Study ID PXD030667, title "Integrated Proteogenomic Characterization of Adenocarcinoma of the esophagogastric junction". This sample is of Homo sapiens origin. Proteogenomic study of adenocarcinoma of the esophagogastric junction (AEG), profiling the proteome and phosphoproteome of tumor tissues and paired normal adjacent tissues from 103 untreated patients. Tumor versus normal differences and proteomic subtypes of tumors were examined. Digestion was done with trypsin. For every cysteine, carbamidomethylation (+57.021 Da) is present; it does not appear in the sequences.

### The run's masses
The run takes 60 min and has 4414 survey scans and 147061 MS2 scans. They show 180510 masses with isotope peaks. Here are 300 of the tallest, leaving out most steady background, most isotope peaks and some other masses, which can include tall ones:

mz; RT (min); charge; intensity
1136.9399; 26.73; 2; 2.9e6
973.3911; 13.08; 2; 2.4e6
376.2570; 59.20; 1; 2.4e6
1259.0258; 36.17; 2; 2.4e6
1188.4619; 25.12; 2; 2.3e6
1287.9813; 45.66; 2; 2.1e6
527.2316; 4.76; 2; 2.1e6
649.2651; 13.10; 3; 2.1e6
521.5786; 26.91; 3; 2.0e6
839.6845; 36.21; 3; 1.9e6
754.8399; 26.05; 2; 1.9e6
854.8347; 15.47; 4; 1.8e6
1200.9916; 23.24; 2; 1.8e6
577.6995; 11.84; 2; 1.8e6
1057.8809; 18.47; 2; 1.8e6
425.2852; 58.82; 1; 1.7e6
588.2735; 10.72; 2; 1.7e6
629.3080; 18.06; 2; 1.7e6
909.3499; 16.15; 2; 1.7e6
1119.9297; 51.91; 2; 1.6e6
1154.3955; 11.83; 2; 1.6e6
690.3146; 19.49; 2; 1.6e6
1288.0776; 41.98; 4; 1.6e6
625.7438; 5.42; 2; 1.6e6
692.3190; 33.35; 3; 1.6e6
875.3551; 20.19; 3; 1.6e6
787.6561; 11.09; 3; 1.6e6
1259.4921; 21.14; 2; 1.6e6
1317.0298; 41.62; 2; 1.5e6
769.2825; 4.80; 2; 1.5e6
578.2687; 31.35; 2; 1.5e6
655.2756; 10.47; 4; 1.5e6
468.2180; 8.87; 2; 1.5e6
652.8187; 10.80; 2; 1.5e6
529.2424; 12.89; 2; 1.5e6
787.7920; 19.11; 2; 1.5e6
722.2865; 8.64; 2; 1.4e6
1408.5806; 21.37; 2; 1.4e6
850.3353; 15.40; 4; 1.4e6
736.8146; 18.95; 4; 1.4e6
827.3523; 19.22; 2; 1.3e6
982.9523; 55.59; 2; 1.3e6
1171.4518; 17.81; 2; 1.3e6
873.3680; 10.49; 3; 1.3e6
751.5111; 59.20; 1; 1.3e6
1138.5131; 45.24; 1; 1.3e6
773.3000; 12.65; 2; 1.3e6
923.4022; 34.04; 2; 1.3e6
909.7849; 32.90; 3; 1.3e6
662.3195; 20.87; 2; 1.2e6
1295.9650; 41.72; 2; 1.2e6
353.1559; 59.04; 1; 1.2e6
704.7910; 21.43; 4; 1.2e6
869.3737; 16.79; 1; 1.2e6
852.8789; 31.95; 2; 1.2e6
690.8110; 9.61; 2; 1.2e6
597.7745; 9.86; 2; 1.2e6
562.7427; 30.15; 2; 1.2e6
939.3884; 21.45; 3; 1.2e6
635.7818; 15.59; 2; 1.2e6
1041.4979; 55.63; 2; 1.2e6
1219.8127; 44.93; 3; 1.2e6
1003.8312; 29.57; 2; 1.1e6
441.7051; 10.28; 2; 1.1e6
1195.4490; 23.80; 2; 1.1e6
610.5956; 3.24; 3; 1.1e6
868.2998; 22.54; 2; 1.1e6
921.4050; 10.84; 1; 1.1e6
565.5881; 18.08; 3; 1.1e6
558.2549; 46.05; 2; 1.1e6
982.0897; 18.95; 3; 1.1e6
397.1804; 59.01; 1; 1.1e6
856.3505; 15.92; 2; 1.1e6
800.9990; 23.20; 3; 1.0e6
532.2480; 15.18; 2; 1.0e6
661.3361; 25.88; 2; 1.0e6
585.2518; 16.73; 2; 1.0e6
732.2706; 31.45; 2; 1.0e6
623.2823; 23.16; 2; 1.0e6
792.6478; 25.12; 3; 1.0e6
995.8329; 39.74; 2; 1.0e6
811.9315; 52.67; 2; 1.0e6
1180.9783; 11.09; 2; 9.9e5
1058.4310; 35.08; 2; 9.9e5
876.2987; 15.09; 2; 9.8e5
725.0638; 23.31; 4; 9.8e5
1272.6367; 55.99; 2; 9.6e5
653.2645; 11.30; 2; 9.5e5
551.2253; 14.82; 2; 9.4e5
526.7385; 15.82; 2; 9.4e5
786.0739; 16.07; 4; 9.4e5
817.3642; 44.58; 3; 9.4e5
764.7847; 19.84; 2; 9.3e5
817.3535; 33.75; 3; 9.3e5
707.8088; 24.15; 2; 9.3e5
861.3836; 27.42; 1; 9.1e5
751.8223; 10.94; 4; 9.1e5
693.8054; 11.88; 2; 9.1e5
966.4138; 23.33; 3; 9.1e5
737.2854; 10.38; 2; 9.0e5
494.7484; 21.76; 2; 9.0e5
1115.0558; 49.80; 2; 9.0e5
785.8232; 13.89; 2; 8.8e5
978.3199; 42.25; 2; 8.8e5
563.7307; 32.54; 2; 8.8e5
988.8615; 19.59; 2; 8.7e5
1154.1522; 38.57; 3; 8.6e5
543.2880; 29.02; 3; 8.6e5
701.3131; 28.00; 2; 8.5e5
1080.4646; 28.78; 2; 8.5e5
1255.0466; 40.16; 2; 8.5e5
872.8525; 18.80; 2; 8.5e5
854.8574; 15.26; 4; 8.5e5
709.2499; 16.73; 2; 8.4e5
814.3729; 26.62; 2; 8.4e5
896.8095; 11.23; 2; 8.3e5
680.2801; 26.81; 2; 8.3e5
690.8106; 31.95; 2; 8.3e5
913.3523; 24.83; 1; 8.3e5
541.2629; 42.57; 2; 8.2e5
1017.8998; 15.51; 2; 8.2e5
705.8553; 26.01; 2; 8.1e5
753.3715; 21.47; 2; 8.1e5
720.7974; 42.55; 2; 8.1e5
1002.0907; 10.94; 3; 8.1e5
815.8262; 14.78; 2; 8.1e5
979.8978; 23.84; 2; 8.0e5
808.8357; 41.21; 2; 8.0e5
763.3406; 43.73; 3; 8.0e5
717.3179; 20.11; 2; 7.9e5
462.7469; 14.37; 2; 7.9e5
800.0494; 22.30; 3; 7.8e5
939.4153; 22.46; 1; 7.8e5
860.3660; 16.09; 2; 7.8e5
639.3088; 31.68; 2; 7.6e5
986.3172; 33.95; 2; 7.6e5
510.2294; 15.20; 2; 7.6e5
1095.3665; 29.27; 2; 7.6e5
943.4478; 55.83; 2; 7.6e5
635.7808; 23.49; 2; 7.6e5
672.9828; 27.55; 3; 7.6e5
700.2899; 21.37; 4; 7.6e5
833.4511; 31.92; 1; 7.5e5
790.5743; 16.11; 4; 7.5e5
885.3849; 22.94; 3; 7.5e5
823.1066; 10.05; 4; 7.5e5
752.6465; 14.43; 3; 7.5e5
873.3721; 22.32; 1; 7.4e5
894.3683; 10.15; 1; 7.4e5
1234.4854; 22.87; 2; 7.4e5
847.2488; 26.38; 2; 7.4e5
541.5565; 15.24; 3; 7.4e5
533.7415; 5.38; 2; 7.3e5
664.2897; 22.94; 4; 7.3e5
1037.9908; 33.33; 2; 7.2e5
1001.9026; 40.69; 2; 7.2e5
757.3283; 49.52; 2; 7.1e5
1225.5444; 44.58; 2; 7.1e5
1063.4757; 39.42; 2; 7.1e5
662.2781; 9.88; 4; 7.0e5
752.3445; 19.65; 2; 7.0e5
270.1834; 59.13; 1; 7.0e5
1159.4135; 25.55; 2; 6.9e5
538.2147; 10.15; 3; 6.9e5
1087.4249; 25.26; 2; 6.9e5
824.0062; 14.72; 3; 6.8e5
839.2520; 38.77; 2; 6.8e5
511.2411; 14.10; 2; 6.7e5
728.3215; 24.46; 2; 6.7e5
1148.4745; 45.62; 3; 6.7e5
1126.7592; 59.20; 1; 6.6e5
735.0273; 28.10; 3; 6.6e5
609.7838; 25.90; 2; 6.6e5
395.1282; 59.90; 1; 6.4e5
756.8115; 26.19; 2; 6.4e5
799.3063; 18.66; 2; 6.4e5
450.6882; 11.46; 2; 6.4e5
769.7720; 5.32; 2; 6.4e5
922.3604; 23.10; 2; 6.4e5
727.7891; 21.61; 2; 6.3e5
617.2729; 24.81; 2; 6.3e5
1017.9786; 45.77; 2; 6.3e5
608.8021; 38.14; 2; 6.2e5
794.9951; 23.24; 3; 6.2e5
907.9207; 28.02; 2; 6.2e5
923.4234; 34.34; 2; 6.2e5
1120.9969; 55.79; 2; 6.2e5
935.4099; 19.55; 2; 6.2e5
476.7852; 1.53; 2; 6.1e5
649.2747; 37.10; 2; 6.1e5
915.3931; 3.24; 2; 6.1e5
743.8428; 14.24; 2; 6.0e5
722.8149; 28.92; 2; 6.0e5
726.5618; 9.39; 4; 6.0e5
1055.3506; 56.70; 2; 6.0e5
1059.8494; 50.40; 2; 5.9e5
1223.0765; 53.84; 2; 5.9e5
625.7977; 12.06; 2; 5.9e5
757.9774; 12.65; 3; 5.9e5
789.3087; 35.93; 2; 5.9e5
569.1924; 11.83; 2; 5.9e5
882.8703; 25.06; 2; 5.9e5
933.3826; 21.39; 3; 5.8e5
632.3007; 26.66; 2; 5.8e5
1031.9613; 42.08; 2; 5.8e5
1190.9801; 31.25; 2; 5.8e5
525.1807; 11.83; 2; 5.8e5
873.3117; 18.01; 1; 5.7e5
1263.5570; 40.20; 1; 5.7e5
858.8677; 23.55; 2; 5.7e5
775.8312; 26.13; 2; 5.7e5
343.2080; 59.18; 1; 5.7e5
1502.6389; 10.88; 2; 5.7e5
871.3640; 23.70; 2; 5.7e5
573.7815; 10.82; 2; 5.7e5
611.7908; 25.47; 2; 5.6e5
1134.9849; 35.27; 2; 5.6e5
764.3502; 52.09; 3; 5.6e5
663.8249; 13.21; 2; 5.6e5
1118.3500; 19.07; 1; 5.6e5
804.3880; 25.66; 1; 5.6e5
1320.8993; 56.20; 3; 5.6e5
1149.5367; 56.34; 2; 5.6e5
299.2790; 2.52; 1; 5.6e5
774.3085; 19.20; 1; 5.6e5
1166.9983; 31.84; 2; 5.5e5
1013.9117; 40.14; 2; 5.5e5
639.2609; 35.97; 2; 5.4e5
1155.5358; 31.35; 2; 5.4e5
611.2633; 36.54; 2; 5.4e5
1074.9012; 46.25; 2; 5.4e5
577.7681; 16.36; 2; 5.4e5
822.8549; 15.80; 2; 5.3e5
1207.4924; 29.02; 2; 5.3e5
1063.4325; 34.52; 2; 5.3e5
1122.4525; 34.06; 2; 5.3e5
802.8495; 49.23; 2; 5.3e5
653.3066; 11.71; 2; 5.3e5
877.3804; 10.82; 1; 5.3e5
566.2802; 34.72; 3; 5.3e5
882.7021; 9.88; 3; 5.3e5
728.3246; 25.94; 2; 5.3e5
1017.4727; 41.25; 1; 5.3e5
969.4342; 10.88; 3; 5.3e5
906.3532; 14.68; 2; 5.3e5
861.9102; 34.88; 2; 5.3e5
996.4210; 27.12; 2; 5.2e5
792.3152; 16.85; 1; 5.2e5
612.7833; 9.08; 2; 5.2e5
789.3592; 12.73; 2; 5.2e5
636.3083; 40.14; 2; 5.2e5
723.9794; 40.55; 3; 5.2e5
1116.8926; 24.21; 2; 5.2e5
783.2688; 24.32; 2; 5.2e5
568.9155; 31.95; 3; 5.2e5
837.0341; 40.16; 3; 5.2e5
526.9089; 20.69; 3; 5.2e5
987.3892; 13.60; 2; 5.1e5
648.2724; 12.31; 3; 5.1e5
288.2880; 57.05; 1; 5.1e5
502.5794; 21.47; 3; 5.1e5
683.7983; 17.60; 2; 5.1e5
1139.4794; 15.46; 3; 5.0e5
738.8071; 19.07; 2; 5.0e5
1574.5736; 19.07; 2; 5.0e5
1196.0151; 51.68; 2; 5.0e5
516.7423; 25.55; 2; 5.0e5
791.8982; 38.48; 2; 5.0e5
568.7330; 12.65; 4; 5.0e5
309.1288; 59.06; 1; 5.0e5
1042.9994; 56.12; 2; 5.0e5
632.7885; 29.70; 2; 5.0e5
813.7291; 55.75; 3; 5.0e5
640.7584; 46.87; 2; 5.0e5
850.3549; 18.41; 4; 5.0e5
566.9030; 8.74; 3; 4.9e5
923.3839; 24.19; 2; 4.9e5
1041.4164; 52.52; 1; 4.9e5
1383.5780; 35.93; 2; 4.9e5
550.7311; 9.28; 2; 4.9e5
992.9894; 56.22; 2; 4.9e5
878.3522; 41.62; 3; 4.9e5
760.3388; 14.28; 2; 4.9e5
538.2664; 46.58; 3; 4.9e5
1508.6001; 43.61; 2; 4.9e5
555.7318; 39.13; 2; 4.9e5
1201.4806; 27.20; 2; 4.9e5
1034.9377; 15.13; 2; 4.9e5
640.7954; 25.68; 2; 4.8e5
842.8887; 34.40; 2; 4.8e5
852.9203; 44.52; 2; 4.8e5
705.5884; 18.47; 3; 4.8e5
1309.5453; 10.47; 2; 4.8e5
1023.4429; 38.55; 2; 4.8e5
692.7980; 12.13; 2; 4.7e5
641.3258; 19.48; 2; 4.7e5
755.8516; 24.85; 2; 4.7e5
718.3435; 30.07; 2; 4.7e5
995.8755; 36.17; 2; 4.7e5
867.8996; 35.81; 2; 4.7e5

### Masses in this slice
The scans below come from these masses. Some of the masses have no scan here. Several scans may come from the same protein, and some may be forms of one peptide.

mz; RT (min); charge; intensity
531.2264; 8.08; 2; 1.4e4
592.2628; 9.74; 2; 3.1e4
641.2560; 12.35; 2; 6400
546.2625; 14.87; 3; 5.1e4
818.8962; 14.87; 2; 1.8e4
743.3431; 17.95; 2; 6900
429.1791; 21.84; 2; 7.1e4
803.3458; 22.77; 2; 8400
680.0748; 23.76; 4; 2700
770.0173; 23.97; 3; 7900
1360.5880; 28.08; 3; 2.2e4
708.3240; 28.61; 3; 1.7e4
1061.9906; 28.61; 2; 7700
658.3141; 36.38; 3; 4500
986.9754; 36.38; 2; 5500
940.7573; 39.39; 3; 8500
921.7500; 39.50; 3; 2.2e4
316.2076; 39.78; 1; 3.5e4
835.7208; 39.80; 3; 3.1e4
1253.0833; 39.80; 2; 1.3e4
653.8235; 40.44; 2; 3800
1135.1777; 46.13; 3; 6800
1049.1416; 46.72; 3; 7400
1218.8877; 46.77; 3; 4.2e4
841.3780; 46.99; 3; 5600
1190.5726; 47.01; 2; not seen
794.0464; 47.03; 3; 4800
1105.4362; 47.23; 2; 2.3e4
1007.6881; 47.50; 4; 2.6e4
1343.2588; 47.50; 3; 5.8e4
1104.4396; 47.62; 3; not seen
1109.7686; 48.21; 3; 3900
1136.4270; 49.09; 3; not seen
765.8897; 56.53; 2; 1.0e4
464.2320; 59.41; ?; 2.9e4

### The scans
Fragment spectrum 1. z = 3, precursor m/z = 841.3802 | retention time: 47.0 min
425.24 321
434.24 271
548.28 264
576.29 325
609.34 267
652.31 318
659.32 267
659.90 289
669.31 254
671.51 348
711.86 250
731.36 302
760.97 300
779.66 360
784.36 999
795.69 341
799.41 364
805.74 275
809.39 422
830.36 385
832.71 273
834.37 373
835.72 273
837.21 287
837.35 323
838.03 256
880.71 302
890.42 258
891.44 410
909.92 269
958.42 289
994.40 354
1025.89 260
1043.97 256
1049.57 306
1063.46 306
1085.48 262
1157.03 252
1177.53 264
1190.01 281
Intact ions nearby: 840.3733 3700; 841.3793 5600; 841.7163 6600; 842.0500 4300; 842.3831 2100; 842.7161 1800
Best match: GNPGLHS(+79.97)PMLDLDNDTRPSVLGH - 70%
Protein: Exocyst complex component 2 (EXOC2, Q96KP1), if the peptide is right
What each peak is: 425.24 is y4 | 609.34 is y6 | 548.28 is y10++ | 890.42 is y16++ | 784.36 is y21+++ | 576.29 is b6 | 830.36 is b16-H3PO4++ | 835.72 is parent-NH3+++

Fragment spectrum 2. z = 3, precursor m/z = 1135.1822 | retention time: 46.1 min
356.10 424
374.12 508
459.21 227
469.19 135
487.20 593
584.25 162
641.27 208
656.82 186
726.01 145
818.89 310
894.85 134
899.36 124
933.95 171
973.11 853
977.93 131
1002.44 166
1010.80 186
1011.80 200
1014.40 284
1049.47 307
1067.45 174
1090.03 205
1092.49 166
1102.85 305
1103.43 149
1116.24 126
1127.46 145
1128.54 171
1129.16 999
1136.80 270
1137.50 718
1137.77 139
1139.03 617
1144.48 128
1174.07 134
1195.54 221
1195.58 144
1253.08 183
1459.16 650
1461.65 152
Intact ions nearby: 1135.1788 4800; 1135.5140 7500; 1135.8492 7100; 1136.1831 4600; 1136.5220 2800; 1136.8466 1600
Best match: EEDLPGEEDLPGEEDLPEVKPKSEEEGS(+79.97)LK - 45%; alternatively EEDLPGEEDLPGEEDLPEVKPKS(+79.97)EEEGSLK - 45%
Protein: Carbonic anhydrase 9 (CA9, Q16790)
What each peak is under the best match: 818.89 is y14++ | 1139.03 is y20++ | 1195.58 is y21++ | 1253.08 is y22++ | 1459.16 is y26++ | 1010.80 is y27+++ | 374.12 is b3 | 487.20 is b4 | 584.25 is b5 | 641.27 is b6 | 899.36 is b8 | 1014.40 is b9 | 1127.46 is b10 | 1090.03 is y20-H3PO4++ | 356.10 is b3-H2O | 469.19 is b4-H2O | 459.21 is a4 | 1129.16 is parent-H2O+++

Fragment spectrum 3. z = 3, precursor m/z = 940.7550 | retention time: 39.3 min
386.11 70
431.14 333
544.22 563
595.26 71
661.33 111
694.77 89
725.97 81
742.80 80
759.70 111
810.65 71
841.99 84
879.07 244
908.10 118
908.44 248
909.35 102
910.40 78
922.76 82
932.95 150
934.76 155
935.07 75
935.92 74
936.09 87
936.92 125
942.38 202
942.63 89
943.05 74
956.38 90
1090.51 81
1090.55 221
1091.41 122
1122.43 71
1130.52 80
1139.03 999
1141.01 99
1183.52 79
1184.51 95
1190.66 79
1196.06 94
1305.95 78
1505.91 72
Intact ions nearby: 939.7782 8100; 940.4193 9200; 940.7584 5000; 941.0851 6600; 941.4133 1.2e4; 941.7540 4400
Best match: GEEDLPGEEDLPEVKPKSEEEGS(+79.97)LK - 45%; alternatively GEEDLPGEEDLPEVKPKS(+79.97)EEEGSLK - 45%
Protein: Carbonic anhydrase 9 (CA9, Q16790)
What each peak is under the best match: 1183.52 is y10 | 932.95 is y16++ | 1090.51 is y19++ | 1139.03 is y20++ | 431.14 is b4 | 544.22 is b5 | 956.38 is b9 | 1184.51 is b11 | 1130.52 is y20-NH3++ | 908.10 is parent-H3PO4+++ | 934.76 is parent-H2O+++ | 908.44 is parent-H3PO4+++ 13C

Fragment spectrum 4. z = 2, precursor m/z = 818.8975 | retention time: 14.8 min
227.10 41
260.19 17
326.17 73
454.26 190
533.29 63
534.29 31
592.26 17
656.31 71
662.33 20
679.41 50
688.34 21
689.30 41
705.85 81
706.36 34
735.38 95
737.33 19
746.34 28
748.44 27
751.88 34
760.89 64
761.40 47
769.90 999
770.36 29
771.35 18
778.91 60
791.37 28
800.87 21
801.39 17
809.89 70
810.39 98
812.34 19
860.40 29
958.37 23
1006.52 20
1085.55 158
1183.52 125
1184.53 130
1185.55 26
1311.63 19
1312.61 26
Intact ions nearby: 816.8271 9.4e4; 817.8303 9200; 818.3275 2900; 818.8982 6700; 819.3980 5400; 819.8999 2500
Best match: PEVKPKS(+79.97)EEEGSLK - 99%
Protein: Carbonic anhydrase 9 (CA9, Q16790)
What each peak is: 533.29 is y5 | 662.33 is y6 | 791.37 is y7 | 958.37 is y8 | 1183.52 is y10 | 592.26 is y10++ | 656.31 is y11++ | 705.85 is y12++ | 770.36 is y13++ | 227.10 is b2 | 326.17 is b3 | 454.26 is b4 | 679.41 is b6 | 689.30 is b12++ | 860.40 is y8-H3PO4 | 1085.55 is y10-H3PO4 | 534.29 is b5-NH3 | 748.44 is b7-H3PO4 | 1006.52 is b9-H3PO4 | 737.33 is b13-NH3++ | 769.90 is parent-H3PO4++ | 809.89 is parent-H2O++ | 810.39 is parent-H2O++ 13C | 1184.53 is y10 13C

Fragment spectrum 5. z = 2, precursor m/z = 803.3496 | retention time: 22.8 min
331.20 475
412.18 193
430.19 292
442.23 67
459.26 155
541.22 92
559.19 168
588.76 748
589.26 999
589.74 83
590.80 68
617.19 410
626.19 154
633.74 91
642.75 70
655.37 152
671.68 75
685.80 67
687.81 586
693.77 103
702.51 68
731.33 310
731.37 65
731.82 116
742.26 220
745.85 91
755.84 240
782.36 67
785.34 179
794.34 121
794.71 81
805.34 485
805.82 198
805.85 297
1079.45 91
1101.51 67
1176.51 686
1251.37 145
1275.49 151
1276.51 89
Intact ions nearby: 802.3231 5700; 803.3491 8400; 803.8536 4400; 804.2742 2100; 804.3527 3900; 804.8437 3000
Best match: GSSPTPPCS(+79.97)PVQPSK - 99%
Protein: Double-stranded RNA-binding protein Staufen homolog 2 (STAU2, Q9NUL3)
What each peak is: 331.20 is y3 | 459.26 is y4 | 655.37 is y6 | 1079.45 is y9 | 1176.51 is y10 | 588.76 is y10++ | 687.81 is y12++ | 731.33 is y13++ | 430.19 is b5 | 1275.49 is b12 | 442.23 is y4-NH3 | 805.34 is y7-NH3 | 412.18 is b5-H2O | 794.34 is parent-H2O++ | 589.26 is y10++ 13C

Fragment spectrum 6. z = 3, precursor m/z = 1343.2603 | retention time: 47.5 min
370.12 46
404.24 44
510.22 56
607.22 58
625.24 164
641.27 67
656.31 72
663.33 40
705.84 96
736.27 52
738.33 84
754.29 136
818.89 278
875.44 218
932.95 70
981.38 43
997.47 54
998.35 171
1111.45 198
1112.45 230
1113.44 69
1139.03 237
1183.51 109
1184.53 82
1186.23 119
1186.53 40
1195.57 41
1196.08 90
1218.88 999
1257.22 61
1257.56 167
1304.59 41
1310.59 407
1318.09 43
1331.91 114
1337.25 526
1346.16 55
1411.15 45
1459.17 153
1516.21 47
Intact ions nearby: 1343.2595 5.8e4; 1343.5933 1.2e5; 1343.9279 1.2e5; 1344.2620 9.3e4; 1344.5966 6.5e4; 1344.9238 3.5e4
Relative to scan 4, this peptide measures about 2390.98 Da heavier. Recurring here: that scan's y10, y11++ and y12++.
Best match: EEDPPGEEDLPGEEDLPGEEDLPEVKPKS(+79.97)EEEGSLK - 60%; alternatively EEDPPGEEDLPGEEDLPGEEDLPEVKPKSEEEGS(+79.97)LK - 30%
Protein: Carbonic anhydrase 9 (CA9, Q16790)
What each peak is under the best match: 404.24 is y4 | 1183.51 is y10 | 656.31 is y11++ | 705.84 is y12++ | 818.89 is y14++ | 875.44 is y15++ | 932.95 is y16++ | 997.47 is y17++ | 1139.03 is y20++ | 1195.57 is y21++ | 1459.17 is y26++ | 1218.88 is y33+++ | 1257.22 is y34+++ | 625.24 is b6 | 754.29 is b7 | 998.35 is b9 | 1111.45 is b10 | 607.22 is b6-H2O | 736.27 is b7-H2O | 1310.59 is parent-H3PO4+++ | 1337.25 is parent-H2O+++ | 510.22 is internal PPGEE | 641.27 is internal PGEEDL | 1112.45 is b10 13C | 1257.56 is y34+++ 13C

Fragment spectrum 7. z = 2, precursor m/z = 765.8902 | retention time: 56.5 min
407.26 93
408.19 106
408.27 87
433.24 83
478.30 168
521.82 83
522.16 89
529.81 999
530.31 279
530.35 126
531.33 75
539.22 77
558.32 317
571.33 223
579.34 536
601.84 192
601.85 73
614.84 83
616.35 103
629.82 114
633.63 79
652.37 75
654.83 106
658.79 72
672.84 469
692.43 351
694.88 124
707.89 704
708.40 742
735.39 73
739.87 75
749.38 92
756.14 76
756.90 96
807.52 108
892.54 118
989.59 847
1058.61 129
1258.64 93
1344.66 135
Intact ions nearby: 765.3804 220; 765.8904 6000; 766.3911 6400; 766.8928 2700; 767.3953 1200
Best match: SVSTS(+79.97)PSILTAFLK - 95%
Protein: G protein-regulated inducer of neurite outgrowth 3 (GPRIN3, Q6ZVF9)
What each peak is: 407.26 is y3 | 478.30 is y4 | 579.34 is y5 | 692.43 is y6 | 892.54 is y8 | 989.59 is y9 | 1344.66 is y12 | 672.84 is y12++ | 1058.61 is y10-H3PO4 | 529.81 is y10-H3PO4++

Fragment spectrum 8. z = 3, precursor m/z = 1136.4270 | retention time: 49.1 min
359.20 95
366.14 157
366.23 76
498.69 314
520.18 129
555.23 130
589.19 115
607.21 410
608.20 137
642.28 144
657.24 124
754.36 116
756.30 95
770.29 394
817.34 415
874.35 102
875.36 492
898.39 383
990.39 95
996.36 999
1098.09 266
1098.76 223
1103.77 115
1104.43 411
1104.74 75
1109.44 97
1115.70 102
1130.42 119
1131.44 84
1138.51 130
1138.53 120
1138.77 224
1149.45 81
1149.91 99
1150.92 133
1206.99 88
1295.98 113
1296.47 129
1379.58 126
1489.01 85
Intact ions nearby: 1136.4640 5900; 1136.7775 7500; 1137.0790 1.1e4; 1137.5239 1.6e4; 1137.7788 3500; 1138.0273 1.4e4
Best match: M(+15.99)QEDSPLGGGS(+79.97)SGEDDPLGEEDLPS(+79.97)EEDSPR - 30%; alternatively M(+15.99)QEDSPLGGGSS(+79.97)GEDDPLGEEDLPS(+79.97)EEDSPR - 25%; alternatively M(+15.99)QEDSPLGGGS(+79.97)SGEDDPLGEEDLPSEEDS(+79.97)PR - 15%; alternatively M(+15.99)QEDSPLGGGSS(+79.97)GEDDPLGEEDLPSEEDS(+79.97)PR - 15%
Protein: Carbonic anhydrase 9 (CA9, Q16790)
What each peak is under the best match: 359.20 is y3 | 996.36 is y8 | 498.69 is y8++ | 1109.44 is y9 | 555.23 is y9++ | 770.29 is y13++ | 875.36 is y15++ | 990.39 is y17++ | 1295.98 is y24++ | 520.18 is b4 | 607.21 is b5 | 817.34 is b7 | 874.35 is b8 | 898.39 is y8-H3PO4 | 589.19 is b5-H2O | 1103.77 is parent-H3PO4+++ | 1130.42 is parent-H2O+++

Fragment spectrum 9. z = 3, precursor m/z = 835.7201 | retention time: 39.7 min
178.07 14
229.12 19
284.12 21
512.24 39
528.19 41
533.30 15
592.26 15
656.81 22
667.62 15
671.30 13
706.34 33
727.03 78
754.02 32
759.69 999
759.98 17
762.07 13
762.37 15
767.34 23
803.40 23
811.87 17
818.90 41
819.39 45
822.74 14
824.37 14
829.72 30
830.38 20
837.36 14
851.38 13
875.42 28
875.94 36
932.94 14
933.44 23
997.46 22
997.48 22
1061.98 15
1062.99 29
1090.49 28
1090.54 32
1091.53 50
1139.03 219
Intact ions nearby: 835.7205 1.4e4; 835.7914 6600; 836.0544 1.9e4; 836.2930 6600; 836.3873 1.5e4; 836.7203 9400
Compared with scan 4, the neutral mass is about 868.36 Da heavier. Shared peaks include scan 4's y5 and y10++. Shifted by that mass, divided by the ion's charge: scan 4's y11++ to 1090.49 (y19++ here).
Best match: DLPGEEDLPEVKPKS(+79.97)EEEGSLK - 75%; alternatively DLPGEEDLPEVKPKSEEEGS(+79.97)LK - 15%
Protein: Carbonic anhydrase 9 (CA9, Q16790)
What each peak is under the best match: 533.30 is y5 | 592.26 is y10++ | 818.90 is y14++ | 875.42 is y15++ | 932.94 is y16++ | 997.48 is y17++ | 1061.98 is y18++ | 1090.49 is y19++ | 1139.03 is y20++ | 759.69 is y20+++ | 229.12 is b2 | 512.24 is b5 | 851.38 is b8-H2O | 829.72 is parent-H2O+++ | 284.12 is internal PGE | 528.19 is internal PGEED | 933.44 is y16++ 13C

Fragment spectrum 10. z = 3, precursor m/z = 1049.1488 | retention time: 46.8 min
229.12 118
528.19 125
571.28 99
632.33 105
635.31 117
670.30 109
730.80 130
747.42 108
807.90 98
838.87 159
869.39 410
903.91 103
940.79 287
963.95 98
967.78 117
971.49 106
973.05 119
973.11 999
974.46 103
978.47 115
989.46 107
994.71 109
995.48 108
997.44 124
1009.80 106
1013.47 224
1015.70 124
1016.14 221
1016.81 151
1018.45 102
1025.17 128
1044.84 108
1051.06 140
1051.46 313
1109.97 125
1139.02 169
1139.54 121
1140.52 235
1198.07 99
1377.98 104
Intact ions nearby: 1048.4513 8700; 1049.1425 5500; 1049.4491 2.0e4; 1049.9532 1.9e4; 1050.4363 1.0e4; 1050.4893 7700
Best match: DLPGEEDLPGEEDLPEVKPKSEEEGS(+79.97)LK - 25%; alternatively DLPGEEDLPGEEDLPEVKPKS(+79.97)EEEGSLK - 15%
Protein: Carbonic anhydrase 9 (CA9, Q16790), if the peptide is right
What each peak is under the best match: 1139.02 is y20++ | 973.11 is y26+++ | 229.12 is b2 | 869.39 is b8

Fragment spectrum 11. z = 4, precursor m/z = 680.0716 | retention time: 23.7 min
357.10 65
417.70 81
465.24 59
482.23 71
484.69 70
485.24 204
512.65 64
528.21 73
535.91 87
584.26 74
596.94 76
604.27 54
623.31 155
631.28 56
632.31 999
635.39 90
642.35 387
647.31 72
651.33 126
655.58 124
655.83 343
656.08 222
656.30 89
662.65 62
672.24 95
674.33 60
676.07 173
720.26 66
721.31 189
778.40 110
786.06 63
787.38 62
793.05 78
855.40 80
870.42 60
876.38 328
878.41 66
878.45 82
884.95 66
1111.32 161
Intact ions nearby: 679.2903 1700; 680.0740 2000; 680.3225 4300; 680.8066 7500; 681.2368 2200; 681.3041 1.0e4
Best match: HQFGNHIEGSPERDPSPVPKPS(+79.97)PK - 65%; alternatively HQFGNHIEGS(+79.97)PERDPSPVPKPSPK - 15%; alternatively HQFGNHIEGSPERDPS(+79.97)PVPKPSPK - 5%
Protein: EF-hand calcium-binding domain-containing protein 7 (EFCAB7, A8K855)
What each peak is under the best match: 465.24 is y8++ | 584.26 is b5 | 721.31 is b6 | 417.70 is b7++ | 482.23 is b8++ | 596.94 is b16+++ | 635.39 is y6-H3PO4 | 655.58 is parent-H3PO4++++ | 655.83 is parent-H3PO4++++ 13C | 656.08 is parent-H3PO4++++ 13C2

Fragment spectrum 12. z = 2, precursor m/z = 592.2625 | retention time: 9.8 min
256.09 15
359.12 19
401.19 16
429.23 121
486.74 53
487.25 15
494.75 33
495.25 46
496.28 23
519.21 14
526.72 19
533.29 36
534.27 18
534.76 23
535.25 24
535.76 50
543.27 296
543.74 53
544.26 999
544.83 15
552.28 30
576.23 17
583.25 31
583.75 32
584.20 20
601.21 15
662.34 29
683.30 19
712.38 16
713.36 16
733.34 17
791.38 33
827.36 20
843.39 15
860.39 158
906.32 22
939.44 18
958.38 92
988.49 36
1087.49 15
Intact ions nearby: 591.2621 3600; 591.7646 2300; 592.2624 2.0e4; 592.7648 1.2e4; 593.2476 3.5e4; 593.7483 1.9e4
Compared with scan 4, the neutral mass is about 453.27 Da lighter. Shared peaks include that scan's y5, y6, y7 and y8. Shifted by that mass, divided by the ion's charge: scan 4's y13++ to 543.74 (y9++ here).
Best match: PKS(+79.97)EEEGSLK - 99%
Protein: Carbonic anhydrase 9 (CA9, Q16790)
What each peak is: 533.29 is y5 | 662.34 is y6 | 791.38 is y7 | 958.38 is y8 | 543.74 is y9++ | 519.21 is b9++ | 860.39 is y8-H3PO4 | 988.49 is y9-H3PO4 | 494.75 is y9-H3PO4++ | 906.32 is b8-H2O | 939.44 is b9-H3PO4 | 543.27 is parent-H3PO4++ | 583.25 is parent-H2O++ | 583.75 is parent-NH3++

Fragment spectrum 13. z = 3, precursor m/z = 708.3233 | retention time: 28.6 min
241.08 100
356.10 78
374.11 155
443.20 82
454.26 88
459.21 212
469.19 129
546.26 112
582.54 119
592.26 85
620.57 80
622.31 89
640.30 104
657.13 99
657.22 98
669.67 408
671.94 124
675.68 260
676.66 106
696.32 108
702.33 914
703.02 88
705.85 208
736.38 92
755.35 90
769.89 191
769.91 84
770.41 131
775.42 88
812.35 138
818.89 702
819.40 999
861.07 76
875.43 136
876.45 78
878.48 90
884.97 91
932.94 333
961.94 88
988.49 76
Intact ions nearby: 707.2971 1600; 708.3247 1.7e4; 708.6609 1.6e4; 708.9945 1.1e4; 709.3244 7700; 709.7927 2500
Best match: EEDLPEVKPKSEEEGS(+79.97)LK - 45%; alternatively EEDLPEVKPKS(+79.97)EEEGSLK - 40%
Protein: Carbonic anhydrase 9 (CA9, Q16790)
What each peak is under the best match: 592.26 is y10++ | 705.85 is y12++ | 818.89 is y14++ | 875.43 is y15++ | 932.94 is y16++ | 374.11 is b3 | 812.35 is b7 | 988.49 is y9-H3PO4 | 769.91 is y14-H3PO4++ | 241.08 is b2-H2O | 356.10 is b3-H2O | 469.19 is b4-H2O | 675.68 is parent-H3PO4+++ | 702.33 is parent-H2O+++ | 770.41 is y14-H3PO4++ 13C | 819.40 is y14++ 13C

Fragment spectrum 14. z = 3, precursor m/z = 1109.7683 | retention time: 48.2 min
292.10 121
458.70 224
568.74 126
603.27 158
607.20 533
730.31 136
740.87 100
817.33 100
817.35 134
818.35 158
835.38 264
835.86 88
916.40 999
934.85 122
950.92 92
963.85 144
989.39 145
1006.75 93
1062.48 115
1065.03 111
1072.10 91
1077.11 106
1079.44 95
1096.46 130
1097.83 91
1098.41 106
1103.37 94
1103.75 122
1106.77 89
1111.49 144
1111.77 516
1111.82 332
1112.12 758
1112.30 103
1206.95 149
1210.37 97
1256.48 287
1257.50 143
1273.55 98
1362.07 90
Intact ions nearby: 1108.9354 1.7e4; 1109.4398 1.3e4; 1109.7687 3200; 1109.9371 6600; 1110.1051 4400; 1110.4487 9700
Best match: M(+15.99)QEDSPLGGGS(+79.97)SGEDDPLGEEDLPSEEDSPR - 30%; alternatively M(+15.99)QEDSPLGGGSS(+79.97)GEDDPLGEEDLPSEEDSPR - 25%
Protein: Carbonic anhydrase 9 (CA9, Q16790), if the peptide is right
What each peak is under the best match: 603.27 is y5 | 916.40 is y8 | 458.70 is y8++ | 1273.55 is y11 | 730.31 is y13++ | 835.38 is y15++ | 607.20 is b5 | 1077.11 is parent-H3PO4+++ | 1103.75 is parent-H2O+++

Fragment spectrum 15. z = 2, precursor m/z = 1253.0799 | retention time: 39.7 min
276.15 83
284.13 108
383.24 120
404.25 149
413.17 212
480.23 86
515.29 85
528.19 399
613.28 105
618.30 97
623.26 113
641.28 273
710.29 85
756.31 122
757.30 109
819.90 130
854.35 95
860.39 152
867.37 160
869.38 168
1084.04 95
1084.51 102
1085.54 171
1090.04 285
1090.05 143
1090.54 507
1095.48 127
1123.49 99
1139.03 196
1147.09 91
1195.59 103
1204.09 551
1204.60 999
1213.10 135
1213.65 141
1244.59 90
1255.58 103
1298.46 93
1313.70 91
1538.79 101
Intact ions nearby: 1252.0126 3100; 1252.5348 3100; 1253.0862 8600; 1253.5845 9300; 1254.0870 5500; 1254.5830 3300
Best match: DLPGEEDLPEVKPKS(+79.97)EEEGSLK - 95%; alternatively DLPGEEDLPEVKPKSEEEGS(+79.97)LK - 5%
Protein: Carbonic anhydrase 9 (CA9, Q16790)
What each peak is under the best match: 404.25 is y4 | 1139.03 is y20++ | 1195.59 is y21++ | 641.28 is b6 | 756.31 is b7 | 869.38 is b8 | 1095.48 is b10 | 1123.49 is b20++ | 515.29 is y5-H2O | 860.39 is y8-H3PO4 | 1085.54 is y10-H3PO4 | 1213.65 is y11-H3PO4 | 1538.79 is y14-H3PO4 | 1090.04 is y20-H3PO4++ | 623.26 is b6-H2O | 613.28 is a6 | 1204.09 is parent-H3PO4++ | 1244.59 is parent-NH3++ | 413.17 is internal PGEE | 528.19 is internal PGEED | 1090.54 is y20-H3PO4++ 13C | 1204.60 is parent-H3PO4++ 13C

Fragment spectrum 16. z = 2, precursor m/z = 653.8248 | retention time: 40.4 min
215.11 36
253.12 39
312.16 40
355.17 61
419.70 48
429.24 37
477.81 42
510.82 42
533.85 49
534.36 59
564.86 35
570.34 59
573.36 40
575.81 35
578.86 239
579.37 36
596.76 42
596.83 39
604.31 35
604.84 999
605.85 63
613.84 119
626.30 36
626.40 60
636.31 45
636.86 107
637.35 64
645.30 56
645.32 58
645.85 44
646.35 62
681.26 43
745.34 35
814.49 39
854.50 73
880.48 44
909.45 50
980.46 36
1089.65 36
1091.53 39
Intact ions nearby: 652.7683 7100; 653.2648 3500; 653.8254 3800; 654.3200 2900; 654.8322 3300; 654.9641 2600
Best match: RES(+79.97)LDILAPGR - 90%
Protein: Pleckstrin homology domain-containing family G member 5 (PLEKHG5, O94827)
What each peak is: 626.40 is y6 | 854.50 is y8 | 681.26 is b5 | 215.11 is y2-NH3 | 355.17 is b3-H3PO4 | 880.48 is b8-H3PO4 | 604.84 is parent-H3PO4++ | 645.32 is parent-NH3++

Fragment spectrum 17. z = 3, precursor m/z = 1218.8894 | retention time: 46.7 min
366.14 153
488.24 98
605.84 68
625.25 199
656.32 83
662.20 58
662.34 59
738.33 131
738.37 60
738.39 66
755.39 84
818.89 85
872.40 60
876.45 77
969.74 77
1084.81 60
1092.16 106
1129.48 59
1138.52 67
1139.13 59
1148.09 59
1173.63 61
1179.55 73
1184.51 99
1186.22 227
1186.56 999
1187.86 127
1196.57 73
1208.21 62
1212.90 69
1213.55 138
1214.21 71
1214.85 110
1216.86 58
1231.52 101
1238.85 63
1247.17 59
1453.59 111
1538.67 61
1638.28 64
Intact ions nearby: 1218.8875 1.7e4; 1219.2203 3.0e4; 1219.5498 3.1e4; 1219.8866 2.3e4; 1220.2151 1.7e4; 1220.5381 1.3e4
Best match: PPGEEDLPGEEDLPGEEDLPEVKPKS(+79.97)EEEGSLK - 50%; alternatively PPGEEDLPGEEDLPGEEDLPEVKPKSEEEGS(+79.97)LK - 5%
Protein: Carbonic anhydrase 9 (CA9, Q16790), if the peptide is right
What each peak is under the best match: 662.34 is y6 | 656.32 is y11++ | 818.89 is y14++ | 625.25 is b6 | 738.33 is b7 | 1186.56 is y21-H2O++ | 1186.22 is parent-H3PO4+++ | 1212.90 is parent-H2O+++

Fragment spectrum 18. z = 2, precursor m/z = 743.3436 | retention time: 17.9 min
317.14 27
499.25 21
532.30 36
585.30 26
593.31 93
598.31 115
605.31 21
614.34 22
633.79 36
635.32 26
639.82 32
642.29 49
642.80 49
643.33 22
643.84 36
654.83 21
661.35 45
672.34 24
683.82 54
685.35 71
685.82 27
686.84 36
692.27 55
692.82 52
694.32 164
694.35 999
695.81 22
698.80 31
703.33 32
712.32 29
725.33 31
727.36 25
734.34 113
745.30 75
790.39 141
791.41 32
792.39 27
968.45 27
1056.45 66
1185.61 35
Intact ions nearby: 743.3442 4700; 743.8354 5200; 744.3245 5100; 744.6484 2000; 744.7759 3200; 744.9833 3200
Best match: TTNLS(+79.97)VEEQKEK - 99%
Protein: Polypeptide N-acetylgalactosaminyltransferase 3 (GALNT3, Q14435)
What each peak is: 532.30 is y4 | 661.35 is y5 | 790.39 is y6 | 1056.45 is y8 | 642.29 is y10++ | 692.82 is y11++ | 317.14 is b3 | 643.33 is y5-H2O | 1185.61 is y10-H3PO4 | 593.31 is y10-H3PO4++ | 633.79 is y10-NH3++ | 643.84 is y11-H3PO4++ | 683.82 is y11-H2O++ | 499.25 is b5-H3PO4 | 598.31 is b6-H3PO4 | 727.36 is b7-H3PO4 | 694.35 is parent-H3PO4++ | 734.34 is parent-H2O++

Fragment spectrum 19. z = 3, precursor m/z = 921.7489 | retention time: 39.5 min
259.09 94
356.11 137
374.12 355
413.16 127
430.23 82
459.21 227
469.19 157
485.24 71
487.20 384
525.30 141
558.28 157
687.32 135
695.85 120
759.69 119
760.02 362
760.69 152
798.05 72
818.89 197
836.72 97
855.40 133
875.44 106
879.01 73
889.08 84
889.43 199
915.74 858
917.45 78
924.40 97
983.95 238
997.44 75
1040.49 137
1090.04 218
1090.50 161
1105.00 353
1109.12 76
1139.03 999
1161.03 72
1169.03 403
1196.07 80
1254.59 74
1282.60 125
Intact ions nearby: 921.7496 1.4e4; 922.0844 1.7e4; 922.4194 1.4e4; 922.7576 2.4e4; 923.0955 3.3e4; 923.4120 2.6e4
Best match: EEDLPGEEDLPEVKPKSEEEGS(+79.97)LK - 45%; alternatively EEDLPGEEDLPEVKPKS(+79.97)EEEGSLK - 45%
Protein: Carbonic anhydrase 9 (CA9, Q16790)
What each peak is under the best match: 818.89 is y14++ | 875.44 is y15++ | 1090.50 is y19++ | 1139.03 is y20++ | 259.09 is b2 | 374.12 is b3 | 487.20 is b4 | 1169.03 is b21++ | 1090.04 is y20-H3PO4++ | 356.11 is b3-H2O | 469.19 is b4-H2O | 459.21 is a4 | 889.08 is parent-H3PO4+++ | 915.74 is parent-H2O+++

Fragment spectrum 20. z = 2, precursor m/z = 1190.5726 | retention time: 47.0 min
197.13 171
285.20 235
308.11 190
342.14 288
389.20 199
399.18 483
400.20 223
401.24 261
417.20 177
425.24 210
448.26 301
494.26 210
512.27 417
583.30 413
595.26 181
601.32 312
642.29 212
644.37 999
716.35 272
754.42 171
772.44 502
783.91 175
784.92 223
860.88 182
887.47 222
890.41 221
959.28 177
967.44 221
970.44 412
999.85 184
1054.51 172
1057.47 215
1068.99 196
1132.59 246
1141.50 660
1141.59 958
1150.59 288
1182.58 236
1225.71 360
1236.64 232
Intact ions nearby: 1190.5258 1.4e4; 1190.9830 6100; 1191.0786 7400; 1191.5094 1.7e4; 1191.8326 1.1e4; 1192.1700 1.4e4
Best match: SLESLADGGSAS(+79.97)PIKDQPVMAVK - 80%; alternatively SLESLADGGS(+79.97)ASPIKDQPVMAVK - 5%
Protein: Fanconi anemia group E protein (FANCE, Q9HB96)
What each peak is under the best match: 448.26 is y4 | 644.37 is y6 | 772.44 is y7 | 887.47 is y8 | 1225.71 is y11 | 890.41 is y17++ | 417.20 is b4 | 601.32 is b6 | 716.35 is b7 | 783.91 is y16-H3PO4++ | 399.18 is b4-H2O | 512.27 is b5-H2O | 583.30 is b6-H2O | 970.44 is b11-H2O | 1057.47 is b12-H3PO4 | 389.20 is a4 | 1141.59 is parent-H3PO4++ | 197.13 is internal PV

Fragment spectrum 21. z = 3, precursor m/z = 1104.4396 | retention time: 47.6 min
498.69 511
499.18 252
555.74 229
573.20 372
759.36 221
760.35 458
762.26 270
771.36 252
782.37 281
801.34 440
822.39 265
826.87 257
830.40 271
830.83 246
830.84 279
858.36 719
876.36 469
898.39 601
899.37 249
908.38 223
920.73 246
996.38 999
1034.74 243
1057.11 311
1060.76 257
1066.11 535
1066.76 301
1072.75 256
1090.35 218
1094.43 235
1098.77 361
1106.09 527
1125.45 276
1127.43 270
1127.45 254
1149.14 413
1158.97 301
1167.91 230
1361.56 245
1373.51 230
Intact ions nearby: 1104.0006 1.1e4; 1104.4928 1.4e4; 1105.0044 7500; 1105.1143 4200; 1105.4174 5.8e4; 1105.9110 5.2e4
Best match: MQEDSPLGGGSSGEDDPLGEEDLPSEEDS(+79.97)PR - 40%; alternatively MQEDSPLGGGSSGEDDPLGEEDLPS(+79.97)EEDSPR - 15%
Protein: Carbonic anhydrase 9 (CA9, Q16790), if the peptide is right
What each peak is under the best match: 996.38 is y8 | 498.69 is y8++ | 1060.76 is y30+++ | 801.34 is b7 | 858.36 is b8 | 898.39 is y8-H3PO4 | 573.20 is b5-H2O | 1098.77 is parent-NH3+++

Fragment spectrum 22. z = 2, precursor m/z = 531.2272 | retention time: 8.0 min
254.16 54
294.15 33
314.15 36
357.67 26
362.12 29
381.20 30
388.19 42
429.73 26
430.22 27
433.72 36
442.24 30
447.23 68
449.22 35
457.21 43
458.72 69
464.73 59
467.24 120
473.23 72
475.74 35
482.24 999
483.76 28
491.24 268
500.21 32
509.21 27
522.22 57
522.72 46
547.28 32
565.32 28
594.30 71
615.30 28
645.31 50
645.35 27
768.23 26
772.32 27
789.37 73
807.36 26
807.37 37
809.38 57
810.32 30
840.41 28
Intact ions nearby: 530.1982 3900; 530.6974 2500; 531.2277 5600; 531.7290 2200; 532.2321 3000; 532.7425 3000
Best match: RGSS(+79.97)FQSGR - 60%; alternatively RGS(+79.97)SFQSGR - 35%
Protein: Exocyst complex component 2 (EXOC2, Q96KP1)
What each peak is under the best match: 447.23 is y4 | 594.30 is y5 | 807.37 is y8-H3PO4 | 645.31 is b6-H3PO4 | 789.37 is b8-H3PO4 | 482.24 is parent-H3PO4++ | 522.22 is parent-H2O++ | 522.72 is parent-NH3++

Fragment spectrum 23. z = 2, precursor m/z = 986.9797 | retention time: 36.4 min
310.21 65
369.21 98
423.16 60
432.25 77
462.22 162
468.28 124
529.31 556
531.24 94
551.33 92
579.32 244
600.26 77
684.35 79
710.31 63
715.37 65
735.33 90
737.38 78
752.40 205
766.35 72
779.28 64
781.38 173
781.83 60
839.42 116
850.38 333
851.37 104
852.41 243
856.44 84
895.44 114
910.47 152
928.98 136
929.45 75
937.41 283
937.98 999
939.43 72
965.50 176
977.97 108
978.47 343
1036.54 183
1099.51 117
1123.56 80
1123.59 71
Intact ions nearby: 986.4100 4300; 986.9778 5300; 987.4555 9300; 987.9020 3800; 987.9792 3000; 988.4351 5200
Best match: GIASGM(+15.99)RYLAEM(+15.99)SYVHR - 60%
Protein: Ephrin type-B receptor 4 (EPHB4, P54760), if the peptide is right
What each peak is: 937.41 is y7 | 852.41 is b8 | 965.50 is b9 | 1036.54 is b10 | 977.97 is parent-H2O++ | 978.47 is parent-NH3++

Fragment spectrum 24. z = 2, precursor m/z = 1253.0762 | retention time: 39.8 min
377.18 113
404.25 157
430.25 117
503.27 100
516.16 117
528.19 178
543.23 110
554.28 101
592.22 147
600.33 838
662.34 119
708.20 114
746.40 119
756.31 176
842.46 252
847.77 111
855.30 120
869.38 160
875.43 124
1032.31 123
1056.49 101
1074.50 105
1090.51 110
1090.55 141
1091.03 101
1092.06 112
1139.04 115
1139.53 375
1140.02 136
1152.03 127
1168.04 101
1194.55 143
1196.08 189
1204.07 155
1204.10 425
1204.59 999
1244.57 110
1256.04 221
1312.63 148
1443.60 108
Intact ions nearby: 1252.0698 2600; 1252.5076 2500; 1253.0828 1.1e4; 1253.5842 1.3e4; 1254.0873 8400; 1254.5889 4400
The same precursor as scan 15 and at about the same time. The peaks in common include scan 15's b7, b8, y4 and y20++.
Best match: DLPGEEDLPEVKPKS(+79.97)EEEGSLK - 90%
Protein: Carbonic anhydrase 9 (CA9, Q16790)
What each peak is: 404.25 is y4 | 662.34 is y6 | 875.43 is y15++ | 1090.51 is y19++ | 1139.04 is y20++ | 756.31 is b7 | 869.38 is b8 | 1194.55 is b11 | 1074.50 is b20-H3PO4++ | 1204.10 is parent-H3PO4++ | 1244.57 is parent-NH3++ | 528.19 is internal PGEED

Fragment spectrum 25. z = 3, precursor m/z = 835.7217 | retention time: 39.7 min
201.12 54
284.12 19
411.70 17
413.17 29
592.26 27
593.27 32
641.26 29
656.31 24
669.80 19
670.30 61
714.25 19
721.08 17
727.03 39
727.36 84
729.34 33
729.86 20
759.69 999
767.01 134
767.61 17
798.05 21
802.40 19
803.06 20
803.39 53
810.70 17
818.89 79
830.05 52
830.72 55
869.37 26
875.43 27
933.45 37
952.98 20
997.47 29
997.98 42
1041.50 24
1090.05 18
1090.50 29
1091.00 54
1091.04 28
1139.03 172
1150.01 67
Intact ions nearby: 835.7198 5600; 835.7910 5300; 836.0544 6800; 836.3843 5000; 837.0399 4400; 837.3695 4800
Same neutral mass as scan 24, at another charge and at about the same time. A modification may sit on another residue here, which would move the fragments between the two sites. Shared peaks include that scan's y15++, y19++ and y20++.
Best match: DLPGEEDLPEVKPKSEEEGS(+79.97)LK - 55%; alternatively DLPGEEDLPEVKPKS(+79.97)EEEGSLK - 35%
Protein: Carbonic anhydrase 9 (CA9, Q16790)
What each peak is under the best match: 592.26 is y10++ | 656.31 is y11++ | 818.89 is y14++ | 875.43 is y15++ | 997.47 is y17++ | 1090.50 is y19++ | 1139.03 is y20++ | 759.69 is y20+++ | 1041.50 is y19-H3PO4++ | 1090.05 is y20-H3PO4++ | 201.12 is a2 | 803.06 is parent-H3PO4+++ | 830.05 is parent-NH3+++ | 413.17 is internal PGEE | 803.39 is parent-H3PO4+++ 13C | 997.98 is y17++ 13C | 1091.00 is y19++ 13C

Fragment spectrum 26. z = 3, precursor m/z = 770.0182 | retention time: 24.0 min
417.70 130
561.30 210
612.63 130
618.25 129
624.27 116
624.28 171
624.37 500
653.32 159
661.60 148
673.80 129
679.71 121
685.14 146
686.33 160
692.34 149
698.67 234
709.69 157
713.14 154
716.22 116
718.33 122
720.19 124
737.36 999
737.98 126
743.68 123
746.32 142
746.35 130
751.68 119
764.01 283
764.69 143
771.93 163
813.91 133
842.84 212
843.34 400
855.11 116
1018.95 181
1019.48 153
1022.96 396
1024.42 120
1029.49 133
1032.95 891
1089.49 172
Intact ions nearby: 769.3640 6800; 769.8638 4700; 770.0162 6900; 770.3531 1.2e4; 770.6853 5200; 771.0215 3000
Best match: unassigned

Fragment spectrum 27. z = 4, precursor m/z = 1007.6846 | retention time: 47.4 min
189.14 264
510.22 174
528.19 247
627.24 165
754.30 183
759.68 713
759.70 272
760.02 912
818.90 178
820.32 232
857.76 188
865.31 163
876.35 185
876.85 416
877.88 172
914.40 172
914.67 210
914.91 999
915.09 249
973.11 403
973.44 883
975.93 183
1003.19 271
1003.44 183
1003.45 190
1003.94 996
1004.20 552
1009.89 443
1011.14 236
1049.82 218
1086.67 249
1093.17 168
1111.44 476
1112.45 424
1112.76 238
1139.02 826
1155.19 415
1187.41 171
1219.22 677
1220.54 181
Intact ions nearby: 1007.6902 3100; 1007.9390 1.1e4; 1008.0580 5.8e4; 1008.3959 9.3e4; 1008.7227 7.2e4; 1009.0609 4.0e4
Best match: EEDPPGEEDLPGEEDLPGEEDLPEVKPKSEEEGS(+79.97)LK - 40%; alternatively EEDPPGEEDLPGEEDLPGEEDLPEVKPKS(+79.97)EEEGSLK - 20%
Protein: Carbonic anhydrase 9 (CA9, Q16790), if the peptide is right
What each peak is under the best match: 818.90 is y14++ | 1139.02 is y20++ | 759.68 is y20+++ | 973.11 is y26+++ | 754.30 is b7 | 1111.44 is b10 | 865.31 is b8-H2O | 1003.19 is parent-H2O++++ | 1003.44 is parent-NH3++++ | 510.22 is internal PPGEE | 528.19 is internal PGEED | 973.44 is y26+++ 13C

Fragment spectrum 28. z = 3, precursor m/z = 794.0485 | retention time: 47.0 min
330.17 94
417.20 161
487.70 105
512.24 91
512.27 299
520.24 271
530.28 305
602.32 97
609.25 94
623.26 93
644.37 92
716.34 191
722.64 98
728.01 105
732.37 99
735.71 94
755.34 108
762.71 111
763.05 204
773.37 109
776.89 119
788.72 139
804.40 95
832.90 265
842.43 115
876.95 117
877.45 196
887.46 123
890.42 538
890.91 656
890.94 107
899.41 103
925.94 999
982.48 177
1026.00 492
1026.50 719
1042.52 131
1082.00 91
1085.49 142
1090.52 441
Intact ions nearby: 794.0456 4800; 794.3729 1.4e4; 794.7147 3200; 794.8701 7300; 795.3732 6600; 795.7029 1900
Best match: SLESLADGGSAS(+79.97)PIKDQPVMAVK - 85%
Protein: Fanconi anemia group E protein (FANCE, Q9HB96)
What each peak is: 644.37 is y6 | 887.46 is y8 | 732.37 is y13++ | 804.40 is y15++ | 832.90 is y16++ | 890.42 is y17++ | 925.94 is y18++ | 982.48 is y19++ | 1026.00 is y20++ | 1090.52 is y21++ | 330.17 is b3 | 417.20 is b4 | 530.28 is b5 | 716.34 is b7 | 773.37 is b8 | 876.95 is y18-H3PO4++ | 1082.00 is y21-NH3++ | 512.27 is b5-H2O | 899.41 is b10-H2O | 877.45 is y18-H3PO4++ 13C | 890.91 is y17++ 13C | 1026.50 is y20++ 13C

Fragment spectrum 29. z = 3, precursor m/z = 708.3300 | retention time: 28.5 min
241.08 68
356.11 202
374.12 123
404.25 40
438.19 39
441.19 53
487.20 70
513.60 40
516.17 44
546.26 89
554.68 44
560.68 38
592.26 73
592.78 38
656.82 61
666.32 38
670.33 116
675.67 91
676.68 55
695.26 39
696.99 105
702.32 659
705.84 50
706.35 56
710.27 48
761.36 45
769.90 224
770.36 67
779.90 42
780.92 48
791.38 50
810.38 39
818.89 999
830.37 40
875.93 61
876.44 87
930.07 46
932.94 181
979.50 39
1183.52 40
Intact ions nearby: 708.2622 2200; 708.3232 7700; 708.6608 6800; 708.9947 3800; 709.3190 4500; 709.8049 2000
Relative to scan 15, this peptide measures about 382.18 Da lighter. Shared peaks include that scan's y4. Shifted by that mass: that scan's b7 to 374.12 (b3 here), b8 to 487.20 (b4 here).
Best match: EEDLPEVKPKS(+79.97)EEEGSLK - 85%
Protein: Carbonic anhydrase 9 (CA9, Q16790)
What each peak is: 404.25 is y4 | 791.38 is y7 | 1183.52 is y10 | 592.26 is y10++ | 705.84 is y12++ | 770.36 is y13++ | 818.89 is y14++ | 932.94 is y16++ | 374.12 is b3 | 487.20 is b4 | 761.36 is y13-H2O++ | 769.90 is y14-H3PO4++ | 810.38 is y14-NH3++ | 241.08 is b2-H2O | 356.11 is b3-H2O | 675.67 is parent-H3PO4+++ | 702.32 is parent-H2O+++ | 706.35 is y12++ 13C

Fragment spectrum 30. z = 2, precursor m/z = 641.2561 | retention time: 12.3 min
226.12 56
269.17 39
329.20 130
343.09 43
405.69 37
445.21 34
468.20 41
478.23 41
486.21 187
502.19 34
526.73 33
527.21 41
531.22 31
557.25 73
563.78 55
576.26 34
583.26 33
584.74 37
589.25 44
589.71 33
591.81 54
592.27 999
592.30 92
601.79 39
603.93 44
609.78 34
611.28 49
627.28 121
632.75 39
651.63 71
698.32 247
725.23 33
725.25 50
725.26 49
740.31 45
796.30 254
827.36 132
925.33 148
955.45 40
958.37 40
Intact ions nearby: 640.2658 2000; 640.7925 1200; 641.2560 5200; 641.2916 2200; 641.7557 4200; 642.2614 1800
Best match: (+42.01)-ADKEAGGS(+79.97)DGPR - 99%
Protein: Heat shock 70 kDa protein 12A (HSPA12A, O43301)
What each peak is: 329.20 is y3 | 725.26 is y7 | 796.30 is y8 | 925.33 is y9 | 584.74 is y11++ | 486.21 is b4 | 557.25 is b5 | 627.28 is y7-H3PO4 | 698.32 is y8-H3PO4 | 827.36 is y9-H3PO4 | 955.45 is y10-H3PO4 | 478.23 is y10-H3PO4++ | 468.20 is b4-H2O | 592.27 is parent-H3PO4++ | 632.75 is parent-NH3++

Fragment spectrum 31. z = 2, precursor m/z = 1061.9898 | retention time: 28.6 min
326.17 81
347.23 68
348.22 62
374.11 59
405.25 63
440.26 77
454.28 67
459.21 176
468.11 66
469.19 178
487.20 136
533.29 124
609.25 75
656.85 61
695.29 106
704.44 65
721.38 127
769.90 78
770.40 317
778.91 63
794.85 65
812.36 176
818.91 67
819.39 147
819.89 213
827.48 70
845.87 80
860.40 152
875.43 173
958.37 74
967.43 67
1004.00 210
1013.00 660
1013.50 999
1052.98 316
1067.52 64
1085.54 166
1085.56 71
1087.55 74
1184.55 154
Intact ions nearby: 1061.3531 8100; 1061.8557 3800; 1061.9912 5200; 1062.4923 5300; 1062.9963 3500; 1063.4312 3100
Relative to scan 24, the neutral mass is about 382.17 Da lighter. The peaks in common include that scan's y15++. Shifted by that mass: that scan's b8 to 487.20 (b4 here), b11 to 812.36 (b7 here).
Best match: EEDLPEVKPKS(+79.97)EEEGSLK - 90%; alternatively EEDLPEVKPKSEEEGS(+79.97)LK - 5%
Protein: Carbonic anhydrase 9 (CA9, Q16790)
What each peak is under the best match: 347.23 is y3 | 533.29 is y5 | 958.37 is y8 | 875.43 is y15++ | 374.11 is b3 | 487.20 is b4 | 812.36 is b7 | 860.40 is y8-H3PO4 | 1085.54 is y10-H3PO4 | 656.85 is y12-H3PO4++ | 721.38 is y13-H3PO4++ | 769.90 is y14-H3PO4++ | 469.19 is b4-H2O | 695.29 is b6-H2O | 459.21 is a4 | 1013.00 is parent-H3PO4++ | 1052.98 is parent-H2O++ | 326.17 is internal DLP | 1013.50 is parent-H3PO4++ 13C

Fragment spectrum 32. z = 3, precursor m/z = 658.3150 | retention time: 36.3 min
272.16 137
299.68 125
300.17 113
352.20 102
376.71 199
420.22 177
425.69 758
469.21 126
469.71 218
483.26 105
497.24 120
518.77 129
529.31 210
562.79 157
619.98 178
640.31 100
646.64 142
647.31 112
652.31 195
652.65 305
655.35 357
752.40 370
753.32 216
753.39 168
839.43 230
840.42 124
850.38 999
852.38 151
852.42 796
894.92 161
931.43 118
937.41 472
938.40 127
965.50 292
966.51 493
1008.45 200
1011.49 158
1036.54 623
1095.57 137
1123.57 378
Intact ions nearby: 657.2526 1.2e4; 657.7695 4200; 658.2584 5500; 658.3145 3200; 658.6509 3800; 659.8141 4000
Best match: GIASGM(+15.99)RYLAEM(+15.99)SYVHR - 60%
Protein: Ephrin type-B receptor 4 (EPHB4, P54760), if the peptide is right
What each peak is: 937.41 is y7 | 469.21 is y7++ | 1008.45 is y8 | 852.42 is b8 | 965.50 is b9 | 483.26 is b9++ | 1036.54 is b10 | 518.77 is b10++ | 652.31 is parent-H2O+++ | 652.65 is parent-NH3+++

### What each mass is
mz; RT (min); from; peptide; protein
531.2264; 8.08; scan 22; RGSS(+79.97)FQSGR (site uncertain); EXOC2
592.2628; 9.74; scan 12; PKS(+79.97)EEEGSLK; CA9
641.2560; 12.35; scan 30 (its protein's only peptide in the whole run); (+42.01)-ADKEAGGS(+79.97)DGPR; HSPA12A (rests on one peptide)
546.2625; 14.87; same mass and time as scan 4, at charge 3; PEVKPKS(+79.97)EEEGSLK; CA9
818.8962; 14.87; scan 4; PEVKPKS(+79.97)EEEGSLK; CA9
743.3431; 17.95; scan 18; TTNLS(+79.97)VEEQKEK; GALNT3
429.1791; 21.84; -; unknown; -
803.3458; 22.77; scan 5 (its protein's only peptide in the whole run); GSSPTPPCS(+79.97)PVQPSK; STAU2 (rests on one peptide)
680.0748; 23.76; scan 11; HQFGNHIEGSPERDPSPVPKPS(+79.97)PK (site uncertain); EFCAB7
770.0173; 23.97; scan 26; unknown; -
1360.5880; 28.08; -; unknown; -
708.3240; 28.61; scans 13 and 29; EEDLPEVKPKS(+79.97)EEEGSLK; CA9
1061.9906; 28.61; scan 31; EEDLPEVKPKS(+79.97)EEEGSLK (site uncertain); CA9
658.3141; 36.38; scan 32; GIASGM(+15.99)RYLAEM(+15.99)SYVHR (uncertain); EPHB4, if the peptide is right
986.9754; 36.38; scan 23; GIASGM(+15.99)RYLAEM(+15.99)SYVHR (uncertain); EPHB4, if the peptide is right
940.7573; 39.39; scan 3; GEEDLPGEEDLPEVKPKSEEEGS(+79.97)LK (site uncertain); CA9
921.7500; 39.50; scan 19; EEDLPGEEDLPEVKPKSEEEGS(+79.97)LK (site uncertain); CA9
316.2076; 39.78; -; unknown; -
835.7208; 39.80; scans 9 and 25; DLPGEEDLPEVKPKS(+79.97)EEEGSLK (site uncertain); CA9
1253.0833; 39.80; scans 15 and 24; DLPGEEDLPEVKPKS(+79.97)EEEGSLK (site uncertain); CA9
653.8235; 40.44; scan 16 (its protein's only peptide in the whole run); RES(+79.97)LDILAPGR; PLEKHG5 (rests on one peptide)
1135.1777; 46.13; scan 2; EEDLPGEEDLPGEEDLPEVKPKSEEEGS(+79.97)LK (site uncertain); CA9
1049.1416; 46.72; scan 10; DLPGEEDLPGEEDLPEVKPKSEEEGS(+79.97)LK (only a guess); CA9, if the peptide is right
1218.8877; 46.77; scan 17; PPGEEDLPGEEDLPGEEDLPEVKPKS(+79.97)EEEGSLK (uncertain); CA9, if the peptide is right
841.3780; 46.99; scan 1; GNPGLHS(+79.97)PMLDLDNDTRPSVLGH (uncertain); EXOC2, if the peptide is right
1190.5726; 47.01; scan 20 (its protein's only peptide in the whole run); SLESLADGGSAS(+79.97)PIKDQPVMAVK (site uncertain); FANCE (rests on one peptide)
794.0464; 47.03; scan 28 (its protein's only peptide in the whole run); SLESLADGGSAS(+79.97)PIKDQPVMAVK; FANCE (rests on one peptide)
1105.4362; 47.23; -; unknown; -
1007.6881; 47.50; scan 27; EEDPPGEEDLPGEEDLPGEEDLPEVKPKSEEEGS(+79.97)LK (only a guess); CA9, if the peptide is right
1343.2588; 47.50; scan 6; EEDPPGEEDLPGEEDLPGEEDLPEVKPKS(+79.97)EEEGSLK (site uncertain); CA9
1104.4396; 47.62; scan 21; MQEDSPLGGGSSGEDDPLGEEDLPSEEDS(+79.97)PR (only a guess); CA9, if the peptide is right
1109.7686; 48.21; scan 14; M(+15.99)QEDSPLGGGS(+79.97)SGEDDPLGEEDLPSEEDSPR (only a guess); CA9, if the peptide is right
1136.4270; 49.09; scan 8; M(+15.99)QEDSPLGGGS(+79.97)SGEDDPLGEEDLPS(+79.97)EEDSPR (site uncertain); CA9
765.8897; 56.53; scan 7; SVSTS(+79.97)PSILTAFLK; GPRIN3
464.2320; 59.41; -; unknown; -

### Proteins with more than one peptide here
- Scans 2, 3, 4, 6, 8, 9, 12, 13, 15, 19, 24, 25, 29 and 31: 9 peptides of Carbonic anhydrase 9 (CA9, Q16790). These scans cover residues 43-109 of its 459 residues. Scans 10, 14, 17, 21 and 27 may belong here too.